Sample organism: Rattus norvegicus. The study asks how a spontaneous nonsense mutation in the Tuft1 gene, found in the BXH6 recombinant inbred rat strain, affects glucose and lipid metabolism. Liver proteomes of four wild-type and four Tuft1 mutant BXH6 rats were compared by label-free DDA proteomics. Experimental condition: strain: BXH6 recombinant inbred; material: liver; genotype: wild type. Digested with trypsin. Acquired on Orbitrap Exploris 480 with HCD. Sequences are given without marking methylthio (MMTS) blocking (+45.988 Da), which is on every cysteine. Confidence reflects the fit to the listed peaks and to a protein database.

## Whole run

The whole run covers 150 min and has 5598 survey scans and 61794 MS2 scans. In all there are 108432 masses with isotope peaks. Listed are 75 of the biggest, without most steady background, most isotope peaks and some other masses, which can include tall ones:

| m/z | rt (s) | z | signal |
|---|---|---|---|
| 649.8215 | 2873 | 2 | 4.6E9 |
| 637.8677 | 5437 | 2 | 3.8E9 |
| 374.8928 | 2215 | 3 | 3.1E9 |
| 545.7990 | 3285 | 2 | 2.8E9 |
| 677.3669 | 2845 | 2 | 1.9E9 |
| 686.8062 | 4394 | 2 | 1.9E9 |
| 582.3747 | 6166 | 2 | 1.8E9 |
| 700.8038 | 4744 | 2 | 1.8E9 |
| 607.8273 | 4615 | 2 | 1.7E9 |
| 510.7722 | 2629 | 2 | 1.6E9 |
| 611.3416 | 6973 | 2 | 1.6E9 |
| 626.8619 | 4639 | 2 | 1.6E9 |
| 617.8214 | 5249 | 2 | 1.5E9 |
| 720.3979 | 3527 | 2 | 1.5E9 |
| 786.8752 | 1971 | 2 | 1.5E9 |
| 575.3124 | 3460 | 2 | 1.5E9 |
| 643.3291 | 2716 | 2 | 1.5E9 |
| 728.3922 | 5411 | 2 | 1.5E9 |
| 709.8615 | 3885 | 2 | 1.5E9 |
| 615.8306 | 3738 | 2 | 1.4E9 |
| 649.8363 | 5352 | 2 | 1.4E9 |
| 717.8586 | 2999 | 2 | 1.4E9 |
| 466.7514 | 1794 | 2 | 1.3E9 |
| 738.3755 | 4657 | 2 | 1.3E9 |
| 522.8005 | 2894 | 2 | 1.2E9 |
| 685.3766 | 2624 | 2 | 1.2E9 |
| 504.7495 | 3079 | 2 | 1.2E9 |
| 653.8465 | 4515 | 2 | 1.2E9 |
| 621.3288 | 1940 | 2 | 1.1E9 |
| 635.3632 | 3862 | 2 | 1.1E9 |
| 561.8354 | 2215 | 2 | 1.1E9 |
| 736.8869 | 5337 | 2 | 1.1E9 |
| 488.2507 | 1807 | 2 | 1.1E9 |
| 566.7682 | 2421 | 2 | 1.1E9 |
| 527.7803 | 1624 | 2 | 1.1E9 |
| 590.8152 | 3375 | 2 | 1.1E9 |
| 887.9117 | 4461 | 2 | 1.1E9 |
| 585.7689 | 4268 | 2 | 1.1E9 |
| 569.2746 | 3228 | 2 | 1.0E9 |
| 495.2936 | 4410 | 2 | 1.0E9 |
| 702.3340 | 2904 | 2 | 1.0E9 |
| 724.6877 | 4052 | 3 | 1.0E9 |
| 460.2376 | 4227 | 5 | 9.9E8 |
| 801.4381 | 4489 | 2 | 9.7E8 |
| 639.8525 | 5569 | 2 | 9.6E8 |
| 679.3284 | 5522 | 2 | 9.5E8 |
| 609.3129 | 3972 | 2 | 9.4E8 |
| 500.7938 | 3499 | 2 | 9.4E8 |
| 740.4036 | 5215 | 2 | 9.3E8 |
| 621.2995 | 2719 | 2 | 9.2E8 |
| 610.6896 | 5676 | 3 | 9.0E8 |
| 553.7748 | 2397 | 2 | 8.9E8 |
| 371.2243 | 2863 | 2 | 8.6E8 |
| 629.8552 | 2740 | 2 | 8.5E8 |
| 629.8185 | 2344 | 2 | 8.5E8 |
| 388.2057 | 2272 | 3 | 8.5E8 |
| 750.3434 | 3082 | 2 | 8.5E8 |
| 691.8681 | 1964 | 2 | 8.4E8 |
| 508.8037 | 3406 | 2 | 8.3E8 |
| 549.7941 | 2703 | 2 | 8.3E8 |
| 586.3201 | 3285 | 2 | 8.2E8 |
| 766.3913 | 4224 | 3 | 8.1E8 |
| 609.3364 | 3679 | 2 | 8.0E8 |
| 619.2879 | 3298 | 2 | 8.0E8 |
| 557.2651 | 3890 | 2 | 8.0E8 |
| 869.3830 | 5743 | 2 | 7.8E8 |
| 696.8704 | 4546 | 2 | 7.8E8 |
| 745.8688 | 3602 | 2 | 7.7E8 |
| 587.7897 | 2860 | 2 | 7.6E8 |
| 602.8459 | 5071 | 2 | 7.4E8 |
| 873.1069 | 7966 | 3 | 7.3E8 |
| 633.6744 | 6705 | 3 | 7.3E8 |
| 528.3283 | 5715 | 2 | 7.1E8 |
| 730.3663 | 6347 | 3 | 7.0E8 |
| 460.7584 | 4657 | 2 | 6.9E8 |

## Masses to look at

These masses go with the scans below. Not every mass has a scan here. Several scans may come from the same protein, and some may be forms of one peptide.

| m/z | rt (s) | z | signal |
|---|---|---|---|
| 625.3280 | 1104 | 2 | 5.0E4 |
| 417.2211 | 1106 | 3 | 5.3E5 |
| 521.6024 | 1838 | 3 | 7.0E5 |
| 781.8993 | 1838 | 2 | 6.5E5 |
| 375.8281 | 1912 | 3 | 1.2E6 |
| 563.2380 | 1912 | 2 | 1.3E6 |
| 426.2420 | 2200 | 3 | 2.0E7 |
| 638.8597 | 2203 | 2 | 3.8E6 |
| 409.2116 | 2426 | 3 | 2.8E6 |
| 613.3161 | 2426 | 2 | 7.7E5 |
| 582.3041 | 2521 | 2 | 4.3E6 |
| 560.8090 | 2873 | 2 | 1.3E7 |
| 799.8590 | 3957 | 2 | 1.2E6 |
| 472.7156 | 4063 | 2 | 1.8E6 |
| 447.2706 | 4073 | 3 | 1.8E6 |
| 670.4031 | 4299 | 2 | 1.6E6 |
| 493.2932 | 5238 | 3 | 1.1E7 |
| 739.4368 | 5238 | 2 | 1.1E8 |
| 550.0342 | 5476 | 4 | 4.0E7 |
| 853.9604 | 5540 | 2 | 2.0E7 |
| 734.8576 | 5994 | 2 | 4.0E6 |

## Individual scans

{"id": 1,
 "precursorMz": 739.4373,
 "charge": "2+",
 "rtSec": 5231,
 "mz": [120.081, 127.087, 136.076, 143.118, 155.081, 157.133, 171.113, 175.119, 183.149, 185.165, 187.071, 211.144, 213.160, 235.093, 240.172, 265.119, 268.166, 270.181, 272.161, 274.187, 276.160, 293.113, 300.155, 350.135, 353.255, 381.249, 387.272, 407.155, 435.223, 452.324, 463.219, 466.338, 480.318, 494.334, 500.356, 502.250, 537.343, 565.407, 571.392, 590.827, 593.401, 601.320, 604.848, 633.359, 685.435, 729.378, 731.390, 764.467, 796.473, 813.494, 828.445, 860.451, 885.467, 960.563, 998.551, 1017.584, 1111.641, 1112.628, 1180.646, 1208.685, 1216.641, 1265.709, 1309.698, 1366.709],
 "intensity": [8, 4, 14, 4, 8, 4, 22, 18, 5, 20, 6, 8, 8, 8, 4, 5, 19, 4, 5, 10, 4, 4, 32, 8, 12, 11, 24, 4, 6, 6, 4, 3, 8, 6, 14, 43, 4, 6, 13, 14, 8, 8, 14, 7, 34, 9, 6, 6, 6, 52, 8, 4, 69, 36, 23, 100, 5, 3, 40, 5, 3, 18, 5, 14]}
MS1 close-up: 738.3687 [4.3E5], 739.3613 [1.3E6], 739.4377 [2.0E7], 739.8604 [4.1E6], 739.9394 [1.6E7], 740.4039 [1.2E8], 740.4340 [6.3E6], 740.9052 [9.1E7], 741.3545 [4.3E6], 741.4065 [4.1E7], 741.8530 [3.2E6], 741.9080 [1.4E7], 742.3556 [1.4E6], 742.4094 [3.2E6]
Labelled peaks:
y(4)	502.250
y(5)	601.320
y(6)	729.378
y(7)	828.445
y(8)	885.467
y(9)	998.551
y(10)	1111.641
y(11)	1208.685
y(11)(2+)	604.848
y(12)	1265.709
y(12)(2+)	633.359
b(2)	213.160
b(3)	270.181
b(5)	480.318
b(6)	593.401
a(2)	185.165
a(5)	452.324
a(6)	565.407
internal LGP	268.166
internal LGPL	381.249
Leading candidate: VLGPLIGVQVPEEK
P(correct): 0.99
From: Glutathione S-transferase theta-2 (Gstt2, P30713)
Probable co-eluting peptide: LGEYGFQNALIVR (2+, m/z 740.41): b(2) 171.113, y(1) 175.119, y(2) 274.187, b(3) 300.155, y(3) 387.272, b(4) 463.219, y(4) 500.356, y(5) 571.392, y(6) 685.435, y(7) 813.494, y(8) 960.563, y(9) 1017.584, y(10) 1180.646, y(11) 1309.698, y(12) 1366.709

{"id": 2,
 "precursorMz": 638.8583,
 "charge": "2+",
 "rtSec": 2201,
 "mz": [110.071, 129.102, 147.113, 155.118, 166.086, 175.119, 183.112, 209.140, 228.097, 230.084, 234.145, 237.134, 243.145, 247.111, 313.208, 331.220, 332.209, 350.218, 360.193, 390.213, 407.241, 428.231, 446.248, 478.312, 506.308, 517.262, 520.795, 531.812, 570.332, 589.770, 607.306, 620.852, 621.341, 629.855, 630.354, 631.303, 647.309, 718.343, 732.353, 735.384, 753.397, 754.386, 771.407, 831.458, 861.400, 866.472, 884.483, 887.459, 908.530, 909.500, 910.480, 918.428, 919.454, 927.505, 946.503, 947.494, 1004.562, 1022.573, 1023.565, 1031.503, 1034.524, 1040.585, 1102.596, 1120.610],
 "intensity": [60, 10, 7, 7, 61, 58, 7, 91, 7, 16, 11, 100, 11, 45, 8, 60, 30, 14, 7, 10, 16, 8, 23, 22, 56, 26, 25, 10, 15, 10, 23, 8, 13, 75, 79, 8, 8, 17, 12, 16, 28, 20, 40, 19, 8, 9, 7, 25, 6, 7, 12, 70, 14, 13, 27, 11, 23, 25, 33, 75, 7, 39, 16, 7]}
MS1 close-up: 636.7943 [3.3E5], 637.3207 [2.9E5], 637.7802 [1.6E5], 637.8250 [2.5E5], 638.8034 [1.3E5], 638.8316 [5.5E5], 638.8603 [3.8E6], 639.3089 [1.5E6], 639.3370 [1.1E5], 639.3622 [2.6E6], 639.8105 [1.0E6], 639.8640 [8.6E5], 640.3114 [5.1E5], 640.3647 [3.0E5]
Labelled peaks:
y(1)	175.119
y(2)	331.220
y(3)	446.248
y(6)	771.407
y(8)	927.505
y(9)	1040.585
y(9)(2+)	520.795
y(10)(2+)	570.332
b(2)	237.134
b(3)	350.218
b(4)	407.241
b(5)	506.308
b(9)	946.503
b(10)	1102.596
y(2)-18	313.208
y(3)-18	428.231
y(6)-18	753.397
y(6)-17	754.386
y(8)-18	909.500
y(8)-17	910.480
y(9)-18	1022.573
y(9)-17	1023.565
b(3)-18	332.209
a(2)	209.140
a(5)	478.312
parent-18(2+)	629.855
parent-17(2+)	630.354
immonium H	110.071
Leading candidate: HVLGVPLDDRR
P(correct): 0.99
From: Solute carrier family 2, facilitated glucose transporter member 2 (Slc2a2, P12336)

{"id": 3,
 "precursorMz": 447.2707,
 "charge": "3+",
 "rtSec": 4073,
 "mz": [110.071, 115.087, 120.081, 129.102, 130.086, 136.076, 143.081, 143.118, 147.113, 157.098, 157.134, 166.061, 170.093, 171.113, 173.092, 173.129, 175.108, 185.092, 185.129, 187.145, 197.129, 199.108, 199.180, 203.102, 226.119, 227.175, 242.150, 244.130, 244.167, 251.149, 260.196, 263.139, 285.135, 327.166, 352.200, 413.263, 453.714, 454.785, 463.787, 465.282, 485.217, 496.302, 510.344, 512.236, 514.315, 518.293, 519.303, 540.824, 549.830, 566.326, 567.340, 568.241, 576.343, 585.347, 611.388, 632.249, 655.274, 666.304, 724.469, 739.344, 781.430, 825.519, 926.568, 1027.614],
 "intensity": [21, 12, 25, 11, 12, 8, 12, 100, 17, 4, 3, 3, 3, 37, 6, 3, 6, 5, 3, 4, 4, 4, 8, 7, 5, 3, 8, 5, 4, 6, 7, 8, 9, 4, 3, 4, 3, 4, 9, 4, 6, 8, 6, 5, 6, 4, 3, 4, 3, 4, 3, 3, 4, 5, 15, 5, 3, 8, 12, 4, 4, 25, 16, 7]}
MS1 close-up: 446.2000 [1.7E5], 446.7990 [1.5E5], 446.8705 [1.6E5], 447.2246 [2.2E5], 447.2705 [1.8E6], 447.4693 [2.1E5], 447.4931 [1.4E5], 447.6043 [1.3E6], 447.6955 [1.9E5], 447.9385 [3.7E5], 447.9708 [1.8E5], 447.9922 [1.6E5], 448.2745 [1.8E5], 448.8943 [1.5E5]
Labelled peaks:
y(1)	147.113
y(2)	260.196
y(3)(2+)	187.145
y(4)	510.344
y(5)	611.388
y(6)	724.469
y(7)	825.519
y(7)(2+)	413.263
y(8)	926.568
y(8)(2+)	463.787
y(9)	1027.614
y(9)(2+)	514.315
y(10)(2+)	549.830
y(11)(2+)	585.347
b(2)	171.113
b(3)	242.150
y(1)-18	129.102
y(1)-17	130.086
y(8)-18(2+)	454.785
y(10)-18(2+)	540.824
y(11)-18(2+)	576.343
a(2)	143.118
internal AA-28	115.087
internal AA	143.081
internal LA-28	157.134
internal AT	173.092
internal TT-28	175.108
internal TT-18	185.092
internal LA	185.129
internal LL-28	199.180
internal TT	203.102
internal AAT-18	226.119
internal LL	227.175
internal AAT	244.130
internal HL	251.149
internal ITH	352.200
internal ITHL	465.282
immonium H	110.071
Leading candidate: GLAATTTITHLLK
P(correct): 0.99
From: Cystathionine gamma-lyase (Cth, P18757)

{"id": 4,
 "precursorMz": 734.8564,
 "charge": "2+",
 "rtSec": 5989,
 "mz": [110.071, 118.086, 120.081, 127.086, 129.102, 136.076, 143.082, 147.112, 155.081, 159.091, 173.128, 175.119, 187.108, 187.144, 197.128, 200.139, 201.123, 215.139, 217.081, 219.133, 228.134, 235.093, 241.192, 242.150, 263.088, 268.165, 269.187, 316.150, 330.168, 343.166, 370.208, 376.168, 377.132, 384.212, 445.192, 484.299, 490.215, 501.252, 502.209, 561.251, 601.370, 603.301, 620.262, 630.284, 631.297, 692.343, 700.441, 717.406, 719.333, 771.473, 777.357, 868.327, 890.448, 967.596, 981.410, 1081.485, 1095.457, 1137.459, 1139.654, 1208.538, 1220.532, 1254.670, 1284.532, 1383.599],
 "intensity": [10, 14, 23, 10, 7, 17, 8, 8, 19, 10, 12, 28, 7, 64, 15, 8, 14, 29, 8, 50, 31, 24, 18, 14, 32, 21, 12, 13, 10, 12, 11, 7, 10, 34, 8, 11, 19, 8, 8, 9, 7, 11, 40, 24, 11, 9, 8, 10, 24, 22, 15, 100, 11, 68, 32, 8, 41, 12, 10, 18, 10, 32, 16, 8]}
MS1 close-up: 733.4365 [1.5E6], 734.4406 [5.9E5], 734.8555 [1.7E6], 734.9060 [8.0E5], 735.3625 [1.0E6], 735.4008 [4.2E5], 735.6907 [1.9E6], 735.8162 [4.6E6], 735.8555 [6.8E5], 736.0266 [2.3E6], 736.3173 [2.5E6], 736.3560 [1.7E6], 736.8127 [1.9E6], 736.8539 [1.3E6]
Labelled peaks:
y(1)	118.086
y(2)	219.133
y(7)	692.343
b(2)	143.082
b(3)	242.150
b(4)	370.208
b(5)	501.252
b(6)	630.284
b(7)	777.357
b(8)	890.448
y(2)-18	201.123
y(3)-18	330.168
y(6)-18	561.251
y(10)-18	1081.485
immonium F	120.081
Leading candidate: AAVQMEFLGSSETV
P(correct): 0.99
From: a variant or close relative of Solute carrier family 2, facilitated glucose transporter member 2 (Slc2a2, P12336)
Probable co-eluting peptide: LCLNICVGESGDR (2+, m/z 735.82): y(1) 175.119, b(2) 263.088, b(4) 490.215, b(5) 603.301, y(6) 620.262, y(7) 719.333, y(8) 868.327, y(9) 981.410, y(10) 1095.457, y(11) 1208.538

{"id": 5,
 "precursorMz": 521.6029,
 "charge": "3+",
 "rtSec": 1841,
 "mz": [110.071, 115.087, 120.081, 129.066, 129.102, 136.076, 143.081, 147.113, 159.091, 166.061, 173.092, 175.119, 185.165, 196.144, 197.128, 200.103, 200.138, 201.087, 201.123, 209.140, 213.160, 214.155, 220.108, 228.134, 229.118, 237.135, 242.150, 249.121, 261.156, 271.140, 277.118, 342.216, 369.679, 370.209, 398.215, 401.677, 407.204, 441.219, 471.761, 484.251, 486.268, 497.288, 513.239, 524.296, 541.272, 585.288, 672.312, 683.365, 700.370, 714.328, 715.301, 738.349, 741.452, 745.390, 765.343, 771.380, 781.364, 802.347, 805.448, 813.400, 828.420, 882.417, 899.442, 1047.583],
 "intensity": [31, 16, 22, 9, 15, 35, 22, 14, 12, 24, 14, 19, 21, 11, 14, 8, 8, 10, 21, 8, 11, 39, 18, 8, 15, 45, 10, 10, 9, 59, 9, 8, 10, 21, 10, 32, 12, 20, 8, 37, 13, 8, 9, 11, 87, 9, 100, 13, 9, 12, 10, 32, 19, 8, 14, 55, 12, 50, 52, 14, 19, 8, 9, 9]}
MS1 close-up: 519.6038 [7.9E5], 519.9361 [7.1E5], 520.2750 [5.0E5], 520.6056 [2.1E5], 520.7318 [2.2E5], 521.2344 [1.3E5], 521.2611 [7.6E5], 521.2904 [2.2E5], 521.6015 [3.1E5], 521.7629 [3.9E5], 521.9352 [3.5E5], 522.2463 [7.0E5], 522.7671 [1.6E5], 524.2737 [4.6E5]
Labelled peaks:
y(1)	147.113
y(2)	261.156
y(3)	398.215
y(4)	497.288
y(5)	683.365
y(9)	1047.583
y(9)(2+)	524.296
y(12)(2+)	700.370
b(7)	781.364
y(1)-18	129.102
immonium H	110.071
immonium Y	136.076
immonium W	159.091
Leading candidate: YTNHPPAVWVHNK
P(correct): 0.90
From: Oxidoreductase NAD-binding domain-containing protein 1 (Oxnad1, A6KFX2)

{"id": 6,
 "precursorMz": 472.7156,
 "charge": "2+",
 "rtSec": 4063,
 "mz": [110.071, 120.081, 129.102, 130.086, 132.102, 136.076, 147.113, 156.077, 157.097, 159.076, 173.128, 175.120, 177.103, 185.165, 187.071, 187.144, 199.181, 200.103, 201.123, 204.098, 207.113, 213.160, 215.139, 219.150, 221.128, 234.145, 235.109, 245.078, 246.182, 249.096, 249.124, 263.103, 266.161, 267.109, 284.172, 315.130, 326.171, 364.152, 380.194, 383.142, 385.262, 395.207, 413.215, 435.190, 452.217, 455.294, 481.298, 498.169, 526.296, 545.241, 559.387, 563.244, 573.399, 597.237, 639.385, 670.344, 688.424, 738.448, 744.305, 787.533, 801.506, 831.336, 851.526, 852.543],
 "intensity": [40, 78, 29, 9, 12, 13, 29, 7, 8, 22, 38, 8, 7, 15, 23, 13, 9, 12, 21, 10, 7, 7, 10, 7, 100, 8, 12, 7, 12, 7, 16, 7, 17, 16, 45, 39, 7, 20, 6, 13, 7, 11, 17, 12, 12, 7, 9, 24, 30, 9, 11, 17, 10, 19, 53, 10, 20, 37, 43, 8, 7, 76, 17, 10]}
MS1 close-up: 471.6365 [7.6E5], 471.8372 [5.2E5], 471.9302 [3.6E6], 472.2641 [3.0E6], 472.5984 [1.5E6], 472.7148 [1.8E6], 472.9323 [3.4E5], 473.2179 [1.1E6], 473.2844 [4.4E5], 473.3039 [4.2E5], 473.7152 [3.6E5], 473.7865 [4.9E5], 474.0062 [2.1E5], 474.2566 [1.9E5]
Labelled peaks:
y(1)	147.113
y(2)	234.145
y(3)	383.142
y(4)	498.169
y(5)	597.237
y(6)	744.305
y(7)	831.336
b(2)	201.123
y(1)-18	129.102
y(1)-17	130.086
a(2)	173.128
immonium F	120.081
Leading candidate: ISFVDCSK
P(correct): 0.99
From: Cystathionine gamma-lyase (Cth, P18757)
Probable co-eluting peptide: TFDAQIVIIEHK (3+, m/z 471.93): b(2) 249.124, y(2) 284.172, b(3) 364.152, y(3) 413.215, b(4) 435.190, y(4) 526.296, b(5) 563.244, y(5) 639.385, y(6) 738.448

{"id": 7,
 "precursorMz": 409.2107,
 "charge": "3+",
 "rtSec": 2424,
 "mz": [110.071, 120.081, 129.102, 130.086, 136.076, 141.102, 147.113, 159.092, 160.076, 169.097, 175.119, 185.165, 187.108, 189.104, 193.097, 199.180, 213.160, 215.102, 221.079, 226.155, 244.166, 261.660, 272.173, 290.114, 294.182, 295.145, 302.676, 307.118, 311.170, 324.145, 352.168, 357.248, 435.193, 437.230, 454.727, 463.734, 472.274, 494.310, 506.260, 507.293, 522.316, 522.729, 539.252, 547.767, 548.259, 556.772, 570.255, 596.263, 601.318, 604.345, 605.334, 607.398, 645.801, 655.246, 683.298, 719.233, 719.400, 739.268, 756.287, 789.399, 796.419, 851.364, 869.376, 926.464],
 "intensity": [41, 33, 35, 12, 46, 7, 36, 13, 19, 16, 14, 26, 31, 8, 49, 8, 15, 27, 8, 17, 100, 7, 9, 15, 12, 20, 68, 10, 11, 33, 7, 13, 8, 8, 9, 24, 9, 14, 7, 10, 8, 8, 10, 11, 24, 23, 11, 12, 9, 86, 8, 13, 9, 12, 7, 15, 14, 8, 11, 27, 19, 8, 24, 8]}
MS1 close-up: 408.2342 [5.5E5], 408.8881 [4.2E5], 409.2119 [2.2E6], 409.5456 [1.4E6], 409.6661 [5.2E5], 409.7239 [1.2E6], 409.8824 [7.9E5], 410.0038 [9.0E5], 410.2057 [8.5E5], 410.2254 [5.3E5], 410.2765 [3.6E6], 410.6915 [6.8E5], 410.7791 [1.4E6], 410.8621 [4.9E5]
Labelled peaks:
y(1)	147.113
y(2)	244.166
y(3)	357.248
y(4)	472.274
y(5)	601.318
y(7)	789.399
y(8)	926.464
y(8)(2+)	463.734
y(9)(2+)	556.772
b(3)	437.230
b(7)	869.376
b(7)(2+)	435.193
y(1)-18	129.102
y(1)-17	130.086
y(2)-18	226.155
y(8)-18(2+)	454.727
y(9)-18(2+)	547.767
y(9)-17(2+)	548.259
b(7)-18	851.364
a(2)	272.173
immonium H	110.071
immonium W	159.092
Leading candidate: LWHSTEDIPK
P(correct): 0.99
From: Large ribosomal subunit protein mL37 (Mrpl37, Q6AXT0)

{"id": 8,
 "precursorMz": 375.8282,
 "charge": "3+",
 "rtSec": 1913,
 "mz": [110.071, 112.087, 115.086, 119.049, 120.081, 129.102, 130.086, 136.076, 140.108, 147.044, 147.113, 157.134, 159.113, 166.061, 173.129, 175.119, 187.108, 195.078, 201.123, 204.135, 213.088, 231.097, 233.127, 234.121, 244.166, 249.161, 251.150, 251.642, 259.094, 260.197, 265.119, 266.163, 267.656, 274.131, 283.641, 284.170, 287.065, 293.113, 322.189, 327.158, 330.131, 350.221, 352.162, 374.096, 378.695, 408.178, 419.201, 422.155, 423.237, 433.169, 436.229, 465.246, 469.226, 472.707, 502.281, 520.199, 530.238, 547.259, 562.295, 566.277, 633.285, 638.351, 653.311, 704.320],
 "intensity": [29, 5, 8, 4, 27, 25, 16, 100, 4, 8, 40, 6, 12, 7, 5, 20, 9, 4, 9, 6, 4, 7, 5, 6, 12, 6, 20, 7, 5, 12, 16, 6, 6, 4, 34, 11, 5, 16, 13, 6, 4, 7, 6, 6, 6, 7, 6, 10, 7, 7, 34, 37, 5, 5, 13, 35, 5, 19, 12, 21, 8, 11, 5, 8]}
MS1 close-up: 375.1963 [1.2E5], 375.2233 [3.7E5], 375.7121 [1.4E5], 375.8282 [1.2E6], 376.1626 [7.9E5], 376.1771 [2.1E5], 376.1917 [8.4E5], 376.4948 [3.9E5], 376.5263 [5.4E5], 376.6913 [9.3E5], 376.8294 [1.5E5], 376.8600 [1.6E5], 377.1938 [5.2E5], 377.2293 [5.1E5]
Labelled peaks:
y(1)	147.113
y(2)	284.170
y(3)	433.169
y(4)	520.199
y(5)	633.285
y(6)	704.320
b(2)	293.113
b(3)	422.155
y(1)-18	129.102
y(1)-17	130.086
y(2)-18	266.163
y(7)-18(2+)	408.178
a(2)	265.119
internal EEA	330.131
internal SCH	374.096
immonium H	110.071
immonium Y	136.076
Leading candidate: YEEAISCHK
P(correct): 0.99
From: Nuclear receptor-binding factor 2 (Nrbf2, Q9QYK3)

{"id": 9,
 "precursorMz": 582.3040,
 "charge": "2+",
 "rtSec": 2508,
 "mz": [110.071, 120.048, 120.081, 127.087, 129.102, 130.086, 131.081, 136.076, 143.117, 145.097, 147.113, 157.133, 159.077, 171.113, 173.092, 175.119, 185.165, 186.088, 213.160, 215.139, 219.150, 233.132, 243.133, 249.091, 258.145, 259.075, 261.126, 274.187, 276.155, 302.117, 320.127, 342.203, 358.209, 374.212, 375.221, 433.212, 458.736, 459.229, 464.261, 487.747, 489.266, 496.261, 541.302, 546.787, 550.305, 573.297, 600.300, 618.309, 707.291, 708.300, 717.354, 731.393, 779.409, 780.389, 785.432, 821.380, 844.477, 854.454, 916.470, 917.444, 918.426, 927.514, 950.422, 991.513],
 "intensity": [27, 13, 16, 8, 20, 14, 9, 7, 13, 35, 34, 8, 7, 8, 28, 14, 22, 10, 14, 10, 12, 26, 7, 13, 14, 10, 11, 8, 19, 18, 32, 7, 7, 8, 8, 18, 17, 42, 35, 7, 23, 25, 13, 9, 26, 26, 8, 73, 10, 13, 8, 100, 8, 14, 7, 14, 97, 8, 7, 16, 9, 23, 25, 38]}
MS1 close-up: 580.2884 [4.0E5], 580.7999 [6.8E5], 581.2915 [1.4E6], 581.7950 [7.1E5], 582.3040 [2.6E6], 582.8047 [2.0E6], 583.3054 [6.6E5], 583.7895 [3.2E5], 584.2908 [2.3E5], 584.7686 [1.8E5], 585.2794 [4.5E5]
Labelled peaks:
y(1)	147.113
y(2)	276.155
y(3)	375.221
y(4)	489.266
y(5)	618.309
y(6)	731.393
y(7)	844.477
y(8)	991.513
y(8)(2+)	496.261
y(9)(2+)	546.787
b(2)	173.092
b(3)	320.127
b(4)	433.212
y(1)-18	129.102
y(1)-17	130.086
y(2)-18	258.145
y(5)-18	600.300
y(8)-64	927.514
y(8)-64(2+)	464.261
y(8)-17(2+)	487.747
b(3)-18	302.117
a(2)	145.097
parent-64(2+)	550.305
parent-18(2+)	573.297
internal IE-28	215.139
internal M[Oxidation]L-28	233.132
internal IE	243.133
internal TM[Oxidation]	249.091
internal M[Oxidation]L	261.126
internal M[Oxidation]LI	374.212
Leading candidate: ATM[Oxidation]LIENVEK
P(correct): 0.99
From: Long-chain-fatty-acid--CoA ligase 5 (Acsl5, O88813)

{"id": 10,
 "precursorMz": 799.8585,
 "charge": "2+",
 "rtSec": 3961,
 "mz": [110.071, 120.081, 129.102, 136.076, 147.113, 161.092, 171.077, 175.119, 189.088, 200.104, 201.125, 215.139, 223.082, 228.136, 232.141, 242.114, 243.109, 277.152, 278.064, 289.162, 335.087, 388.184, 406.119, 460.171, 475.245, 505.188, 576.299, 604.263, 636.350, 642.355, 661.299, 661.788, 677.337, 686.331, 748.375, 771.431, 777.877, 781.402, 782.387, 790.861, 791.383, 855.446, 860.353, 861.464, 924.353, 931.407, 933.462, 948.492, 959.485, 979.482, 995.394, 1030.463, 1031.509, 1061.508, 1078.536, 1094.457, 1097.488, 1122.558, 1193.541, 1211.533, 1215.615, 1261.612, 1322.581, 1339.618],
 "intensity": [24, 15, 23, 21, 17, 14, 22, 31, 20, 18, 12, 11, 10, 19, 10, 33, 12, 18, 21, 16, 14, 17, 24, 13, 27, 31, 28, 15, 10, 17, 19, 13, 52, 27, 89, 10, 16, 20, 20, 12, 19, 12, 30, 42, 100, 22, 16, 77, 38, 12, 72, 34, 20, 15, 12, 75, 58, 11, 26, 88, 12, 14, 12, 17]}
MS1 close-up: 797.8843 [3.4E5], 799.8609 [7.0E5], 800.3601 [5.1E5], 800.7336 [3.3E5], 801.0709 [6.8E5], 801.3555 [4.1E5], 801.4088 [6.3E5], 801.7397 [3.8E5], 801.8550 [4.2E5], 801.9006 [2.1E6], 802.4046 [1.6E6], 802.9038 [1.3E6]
Labelled peaks:
y(1)	175.119
y(2)	289.162
y(3)	475.245
y(5)	677.337
y(6)	748.375
y(7)	861.464
y(8)	948.492
y(9)	1097.488
y(10)	1211.533
b(2)	189.088
b(4)	388.184
y(11)-18(2+)	661.299
y(11)-17(2+)	661.788
b(2)-18	171.077
b(3)-18	242.114
a(2)	161.092
internal AQ	200.104
internal SL	201.125
internal QN	243.109
Leading candidate: TSAQNCSLATTWNR
P(correct): 0.99
From: Large ribosomal subunit protein mL37 (Mrpl37, Q6AXT0)

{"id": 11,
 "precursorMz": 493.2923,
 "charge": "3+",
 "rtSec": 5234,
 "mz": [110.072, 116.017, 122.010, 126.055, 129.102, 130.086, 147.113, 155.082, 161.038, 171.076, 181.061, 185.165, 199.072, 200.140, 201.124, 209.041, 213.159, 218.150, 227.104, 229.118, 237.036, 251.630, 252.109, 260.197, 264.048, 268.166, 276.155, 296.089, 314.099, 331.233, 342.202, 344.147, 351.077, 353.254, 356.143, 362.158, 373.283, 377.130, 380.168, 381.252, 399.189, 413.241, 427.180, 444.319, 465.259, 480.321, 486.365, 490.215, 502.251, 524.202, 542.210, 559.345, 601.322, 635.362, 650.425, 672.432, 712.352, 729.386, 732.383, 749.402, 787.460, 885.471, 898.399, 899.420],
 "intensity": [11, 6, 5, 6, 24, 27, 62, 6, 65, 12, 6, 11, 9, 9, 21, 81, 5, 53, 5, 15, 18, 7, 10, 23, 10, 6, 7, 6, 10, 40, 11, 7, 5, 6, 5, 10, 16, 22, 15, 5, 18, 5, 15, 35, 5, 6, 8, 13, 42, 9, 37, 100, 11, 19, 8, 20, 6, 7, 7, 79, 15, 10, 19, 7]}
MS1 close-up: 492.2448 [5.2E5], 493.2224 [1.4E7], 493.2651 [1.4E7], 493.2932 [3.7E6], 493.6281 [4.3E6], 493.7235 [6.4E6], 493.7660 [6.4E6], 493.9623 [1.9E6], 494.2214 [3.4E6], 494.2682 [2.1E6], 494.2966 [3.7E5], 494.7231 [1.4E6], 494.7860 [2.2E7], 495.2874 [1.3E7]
Same neutral mass as scan 1, in a different charge state and at about the same time. The peaks in common include that scan's b(2), b(5), y(4), y(5), y(6) and y(8).
Labelled peaks:
y(1)	147.113
y(2)	276.155
y(4)	502.251
y(4)(2+)	251.630
y(5)	601.322
y(6)	729.386
y(8)	885.471
b(2)	213.159
b(5)	480.321
b(7)	650.425
y(1)-18	129.102
y(1)-17	130.086
y(6)-17	712.352
a(2)	185.165
Leading candidate: VLGPLIGVQVPEEK
P(correct): 0.99
From: Glutathione S-transferase theta-2 (Gstt2, P30713)
Probable co-eluting peptide: SCNCLLLK (2+, m/z 493.22): b(2) 237.036, y(2) 260.197, b(3) 351.077, y(3) 373.283, y(4) 486.365, y(5) 635.362, y(6) 749.402, y(7) 898.399

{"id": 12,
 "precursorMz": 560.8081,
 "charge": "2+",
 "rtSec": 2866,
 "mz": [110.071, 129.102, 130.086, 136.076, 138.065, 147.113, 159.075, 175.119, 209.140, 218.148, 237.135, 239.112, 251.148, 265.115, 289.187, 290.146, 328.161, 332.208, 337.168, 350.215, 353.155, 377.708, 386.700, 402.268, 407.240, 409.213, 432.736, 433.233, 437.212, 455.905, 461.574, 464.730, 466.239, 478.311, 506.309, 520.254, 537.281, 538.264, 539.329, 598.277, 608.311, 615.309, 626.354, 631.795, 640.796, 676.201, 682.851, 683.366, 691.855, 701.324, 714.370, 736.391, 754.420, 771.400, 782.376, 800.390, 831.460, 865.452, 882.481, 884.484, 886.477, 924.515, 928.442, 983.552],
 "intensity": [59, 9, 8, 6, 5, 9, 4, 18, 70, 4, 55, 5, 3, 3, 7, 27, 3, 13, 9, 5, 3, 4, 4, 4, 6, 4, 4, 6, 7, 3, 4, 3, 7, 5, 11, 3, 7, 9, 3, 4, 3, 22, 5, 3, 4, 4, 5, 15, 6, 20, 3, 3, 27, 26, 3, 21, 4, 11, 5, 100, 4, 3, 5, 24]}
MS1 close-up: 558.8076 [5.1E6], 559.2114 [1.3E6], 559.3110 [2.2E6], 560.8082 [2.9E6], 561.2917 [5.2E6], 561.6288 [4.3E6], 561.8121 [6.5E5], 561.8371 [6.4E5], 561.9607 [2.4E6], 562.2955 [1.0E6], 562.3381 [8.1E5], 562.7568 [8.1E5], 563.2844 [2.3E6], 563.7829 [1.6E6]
Compared with scan 2, the neutral mass is about 156.10 Da lighter. The peaks in common include that scan's b(2), b(3), b(4), b(5) and y(1). Shifted by that mass: that scan's y(3) to 290.146 (y(2) here), y(6) to 615.309 (y(5) here), y(8) to 771.400 (y(7) here), y(9) to 884.484 (y(8) here).
Labelled peaks:
y(1)	175.119
y(2)	290.146
y(5)	615.309
y(7)	771.400
y(8)	884.484
y(9)	983.552
b(2)	237.135
b(3)	350.215
b(4)	407.240
b(5)	506.309
y(5)-17	598.277
b(3)-18	332.208
a(2)	209.140
a(5)	478.311
immonium H	110.071
Leading candidate: HVLGVPLDDR
P(correct): 0.99
From: Solute carrier family 2, facilitated glucose transporter member 2 (Slc2a2, P12336)

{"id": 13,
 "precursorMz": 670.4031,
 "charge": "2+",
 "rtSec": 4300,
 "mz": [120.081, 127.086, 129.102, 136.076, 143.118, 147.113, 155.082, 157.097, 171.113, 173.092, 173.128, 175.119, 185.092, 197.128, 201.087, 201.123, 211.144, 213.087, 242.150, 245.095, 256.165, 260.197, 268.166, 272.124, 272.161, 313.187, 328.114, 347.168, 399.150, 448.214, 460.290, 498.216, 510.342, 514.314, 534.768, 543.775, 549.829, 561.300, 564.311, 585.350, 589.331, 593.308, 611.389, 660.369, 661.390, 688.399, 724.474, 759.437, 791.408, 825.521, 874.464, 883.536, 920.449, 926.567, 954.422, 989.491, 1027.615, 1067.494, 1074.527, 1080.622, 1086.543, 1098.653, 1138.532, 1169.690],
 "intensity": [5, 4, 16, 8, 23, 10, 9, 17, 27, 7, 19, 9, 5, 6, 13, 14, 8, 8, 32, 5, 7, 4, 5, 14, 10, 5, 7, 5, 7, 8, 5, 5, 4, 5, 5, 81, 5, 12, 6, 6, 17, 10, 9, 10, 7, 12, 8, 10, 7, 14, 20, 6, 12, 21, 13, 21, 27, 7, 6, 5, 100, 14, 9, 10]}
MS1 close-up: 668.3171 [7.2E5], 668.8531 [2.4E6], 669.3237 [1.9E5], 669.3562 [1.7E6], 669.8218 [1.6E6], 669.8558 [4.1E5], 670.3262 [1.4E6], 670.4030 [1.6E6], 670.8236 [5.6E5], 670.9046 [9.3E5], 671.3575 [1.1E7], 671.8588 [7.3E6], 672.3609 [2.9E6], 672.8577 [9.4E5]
The same neutral mass as scan 3, at another charge, but 4 min later. Recurring here: that scan's y(5), y(6), y(7), y(8), y(9), y(9)(2+), y(10)(2+) and y(11)(2+).
Labelled peaks:
y(1)	147.113
y(2)	260.197
y(4)	510.342
y(5)	611.389
y(6)	724.474
y(7)	825.521
y(8)	926.567
y(9)	1027.615
y(9)(2+)	514.314
y(10)	1098.653
y(10)(2+)	549.829
y(11)	1169.690
y(11)(2+)	585.350
b(2)	171.113
b(3)	242.150
b(4)	313.187
y(1)-18	129.102
a(2)	143.118
parent-18(2+)	661.390
Leading candidate: GLAATTTITHLLK
P(correct): 0.99
From: Cystathionine gamma-lyase (Cth, P18757)
Probable co-eluting peptide: GVVPDDAVETLAR (2+, m/z 671.36): b(2) 157.097, y(1) 175.119, b(3) 256.165, y(4) 460.290, y(5) 589.331, y(6) 688.399, y(7) 759.437, y(8) 874.464, y(9) 989.491, y(10) 1086.543

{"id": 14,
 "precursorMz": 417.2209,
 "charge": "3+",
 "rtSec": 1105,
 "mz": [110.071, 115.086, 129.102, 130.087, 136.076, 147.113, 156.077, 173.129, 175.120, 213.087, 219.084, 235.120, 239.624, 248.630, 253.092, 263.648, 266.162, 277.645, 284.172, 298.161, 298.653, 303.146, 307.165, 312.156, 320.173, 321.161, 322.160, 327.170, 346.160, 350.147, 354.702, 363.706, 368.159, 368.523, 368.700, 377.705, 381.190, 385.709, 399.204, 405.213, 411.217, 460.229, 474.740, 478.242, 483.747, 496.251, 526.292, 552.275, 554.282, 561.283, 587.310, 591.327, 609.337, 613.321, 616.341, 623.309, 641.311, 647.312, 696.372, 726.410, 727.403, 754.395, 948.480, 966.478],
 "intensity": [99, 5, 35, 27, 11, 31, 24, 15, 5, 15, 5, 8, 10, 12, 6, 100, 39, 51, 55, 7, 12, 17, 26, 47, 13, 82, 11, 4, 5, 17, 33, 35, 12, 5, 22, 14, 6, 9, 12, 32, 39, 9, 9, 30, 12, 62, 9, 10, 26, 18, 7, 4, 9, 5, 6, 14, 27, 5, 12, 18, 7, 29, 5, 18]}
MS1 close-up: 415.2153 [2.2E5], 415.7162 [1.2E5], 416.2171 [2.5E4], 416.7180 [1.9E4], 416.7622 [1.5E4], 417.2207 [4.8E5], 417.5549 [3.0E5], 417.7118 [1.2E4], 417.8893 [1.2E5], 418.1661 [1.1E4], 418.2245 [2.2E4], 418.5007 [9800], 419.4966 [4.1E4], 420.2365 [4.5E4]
Labelled peaks:
y(1)	147.113
y(2)	284.172
y(3)	399.204
y(4)	496.251
y(4)(2+)	248.630
y(5)	609.337
y(6)	696.372
b(2)	320.173
b(4)	554.282
b(4)(2+)	277.645
b(5)	641.311
b(5)(2+)	321.161
b(6)	754.395
b(6)(2+)	377.705
b(8)	966.478
b(8)(2+)	483.747
b(9)(2+)	552.275
y(1)-18	129.102
y(1)-17	130.087
y(2)-18	266.162
y(3)-18	381.190
y(4)-18	478.242
y(4)-18(2+)	239.624
y(5)-18	591.327
b(2)-17	303.146
b(5)-18	623.309
b(5)-18(2+)	312.156
b(6)-18(2+)	368.700
b(8)-18	948.480
b(8)-18(2+)	474.740
a(4)	526.292
a(5)	613.321
a(6)	726.410
parent-18(3+)	411.217
internal PD	213.087
internal PH	235.120
internal DH	253.092
internal PDH	350.147
internal PHSLPD	647.312
immonium H	110.071
immonium Y	136.076
Leading candidate: YRPHSLPDHK
P(correct): 0.99
From: Tissue alpha-L-fucosidase (Fuca1, P17164)

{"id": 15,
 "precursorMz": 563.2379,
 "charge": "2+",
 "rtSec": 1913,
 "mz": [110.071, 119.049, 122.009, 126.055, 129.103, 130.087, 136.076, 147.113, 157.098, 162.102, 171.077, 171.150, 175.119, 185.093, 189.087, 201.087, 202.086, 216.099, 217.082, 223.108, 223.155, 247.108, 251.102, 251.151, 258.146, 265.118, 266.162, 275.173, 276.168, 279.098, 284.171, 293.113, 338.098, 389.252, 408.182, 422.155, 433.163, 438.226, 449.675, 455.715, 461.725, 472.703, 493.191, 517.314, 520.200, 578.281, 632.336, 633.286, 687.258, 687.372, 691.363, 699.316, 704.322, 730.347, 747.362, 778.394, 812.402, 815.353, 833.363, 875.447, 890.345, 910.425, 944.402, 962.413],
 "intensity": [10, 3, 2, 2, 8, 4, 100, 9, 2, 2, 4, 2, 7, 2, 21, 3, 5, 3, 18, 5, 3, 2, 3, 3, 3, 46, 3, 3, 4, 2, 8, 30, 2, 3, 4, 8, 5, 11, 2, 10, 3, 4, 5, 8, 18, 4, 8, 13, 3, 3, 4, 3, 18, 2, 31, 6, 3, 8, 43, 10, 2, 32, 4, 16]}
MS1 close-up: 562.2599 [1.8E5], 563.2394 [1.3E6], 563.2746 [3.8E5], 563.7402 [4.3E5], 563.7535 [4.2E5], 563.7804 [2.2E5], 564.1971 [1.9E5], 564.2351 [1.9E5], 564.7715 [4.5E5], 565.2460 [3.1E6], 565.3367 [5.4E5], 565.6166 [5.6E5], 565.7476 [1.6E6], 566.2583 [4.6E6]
Same neutral mass as scan 8, in a different charge state and at about the same time. The peaks in common include scan 8's b(2), b(3), y(1), y(2), y(3), y(4), y(5) and y(6).
Labelled peaks:
y(1)	147.113
y(2)	284.171
y(3)	433.163
y(4)	520.200
y(5)	633.286
y(6)	704.322
y(7)	833.363
y(8)	962.413
b(2)	293.113
b(3)	422.155
b(4)	493.191
y(1)-18	129.103
y(1)-17	130.087
y(2)-18	266.162
y(7)-18	815.353
y(7)-18(2+)	408.182
y(8)-18	944.402
y(8)-18(2+)	472.703
a(2)	265.118
internal EA	201.087
immonium H	110.071
immonium Y	136.076
Leading candidate: YEEAISCHK
P(correct): 0.99
From: Nuclear receptor-binding factor 2 (Nrbf2, Q9QYK3)

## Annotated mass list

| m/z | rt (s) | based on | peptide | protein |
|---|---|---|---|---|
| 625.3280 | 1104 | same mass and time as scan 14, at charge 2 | YRPHSLPDHK | Fuca1 |
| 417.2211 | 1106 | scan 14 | YRPHSLPDHK | Fuca1 |
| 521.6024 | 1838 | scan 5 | YTNHPPAVWVHNK | Oxnad1 |
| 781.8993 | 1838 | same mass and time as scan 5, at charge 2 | YTNHPPAVWVHNK | Oxnad1 |
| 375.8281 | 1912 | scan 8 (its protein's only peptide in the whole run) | YEEAISCHK | Nrbf2 (rests on one peptide) |
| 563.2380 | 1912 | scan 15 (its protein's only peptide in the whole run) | YEEAISCHK | Nrbf2 (rests on one peptide) |
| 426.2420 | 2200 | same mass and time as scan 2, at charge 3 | HVLGVPLDDRR | Slc2a2 |
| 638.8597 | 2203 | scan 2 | HVLGVPLDDRR | Slc2a2 |
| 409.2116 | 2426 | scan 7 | LWHSTEDIPK | Mrpl37 |
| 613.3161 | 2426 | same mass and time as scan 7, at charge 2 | LWHSTEDIPK | Mrpl37 |
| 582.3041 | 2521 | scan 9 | ATM[Oxidation]LIENVEK | Acsl5 |
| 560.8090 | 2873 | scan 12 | HVLGVPLDDR | Slc2a2 |
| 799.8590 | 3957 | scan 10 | TSAQNCSLATTWNR | Mrpl37 |
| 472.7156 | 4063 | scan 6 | ISFVDCSK | Cth |
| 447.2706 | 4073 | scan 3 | GLAATTTITHLLK | Cth |
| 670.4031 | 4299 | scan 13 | GLAATTTITHLLK | Cth |
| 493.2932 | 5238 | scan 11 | VLGPLIGVQVPEEK | Gstt2 |
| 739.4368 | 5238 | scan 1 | VLGPLIGVQVPEEK | Gstt2 |
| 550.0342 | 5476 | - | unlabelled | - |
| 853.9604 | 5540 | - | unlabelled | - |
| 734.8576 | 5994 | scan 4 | AAVQMEFLGSSETV | a variant or close relative of Slc2a2 |

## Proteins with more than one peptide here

- Scans 2, 4 and 12: 3 peptides of Solute carrier family 2, facilitated glucose transporter member 2 (Slc2a2, P12336) or of its close relatives.
- Scans 3, 6 and 13: 2 peptides of Cystathionine gamma-lyase (Cth, P18757). These scans cover residues 89-101 and 131-138 of its 398 residues.
- Scans 7 and 10: 2 peptides of Large ribosomal subunit protein mL37 (Mrpl37, Q6AXT0). These scans cover residues 163-172 and 202-215 of its 423 residues.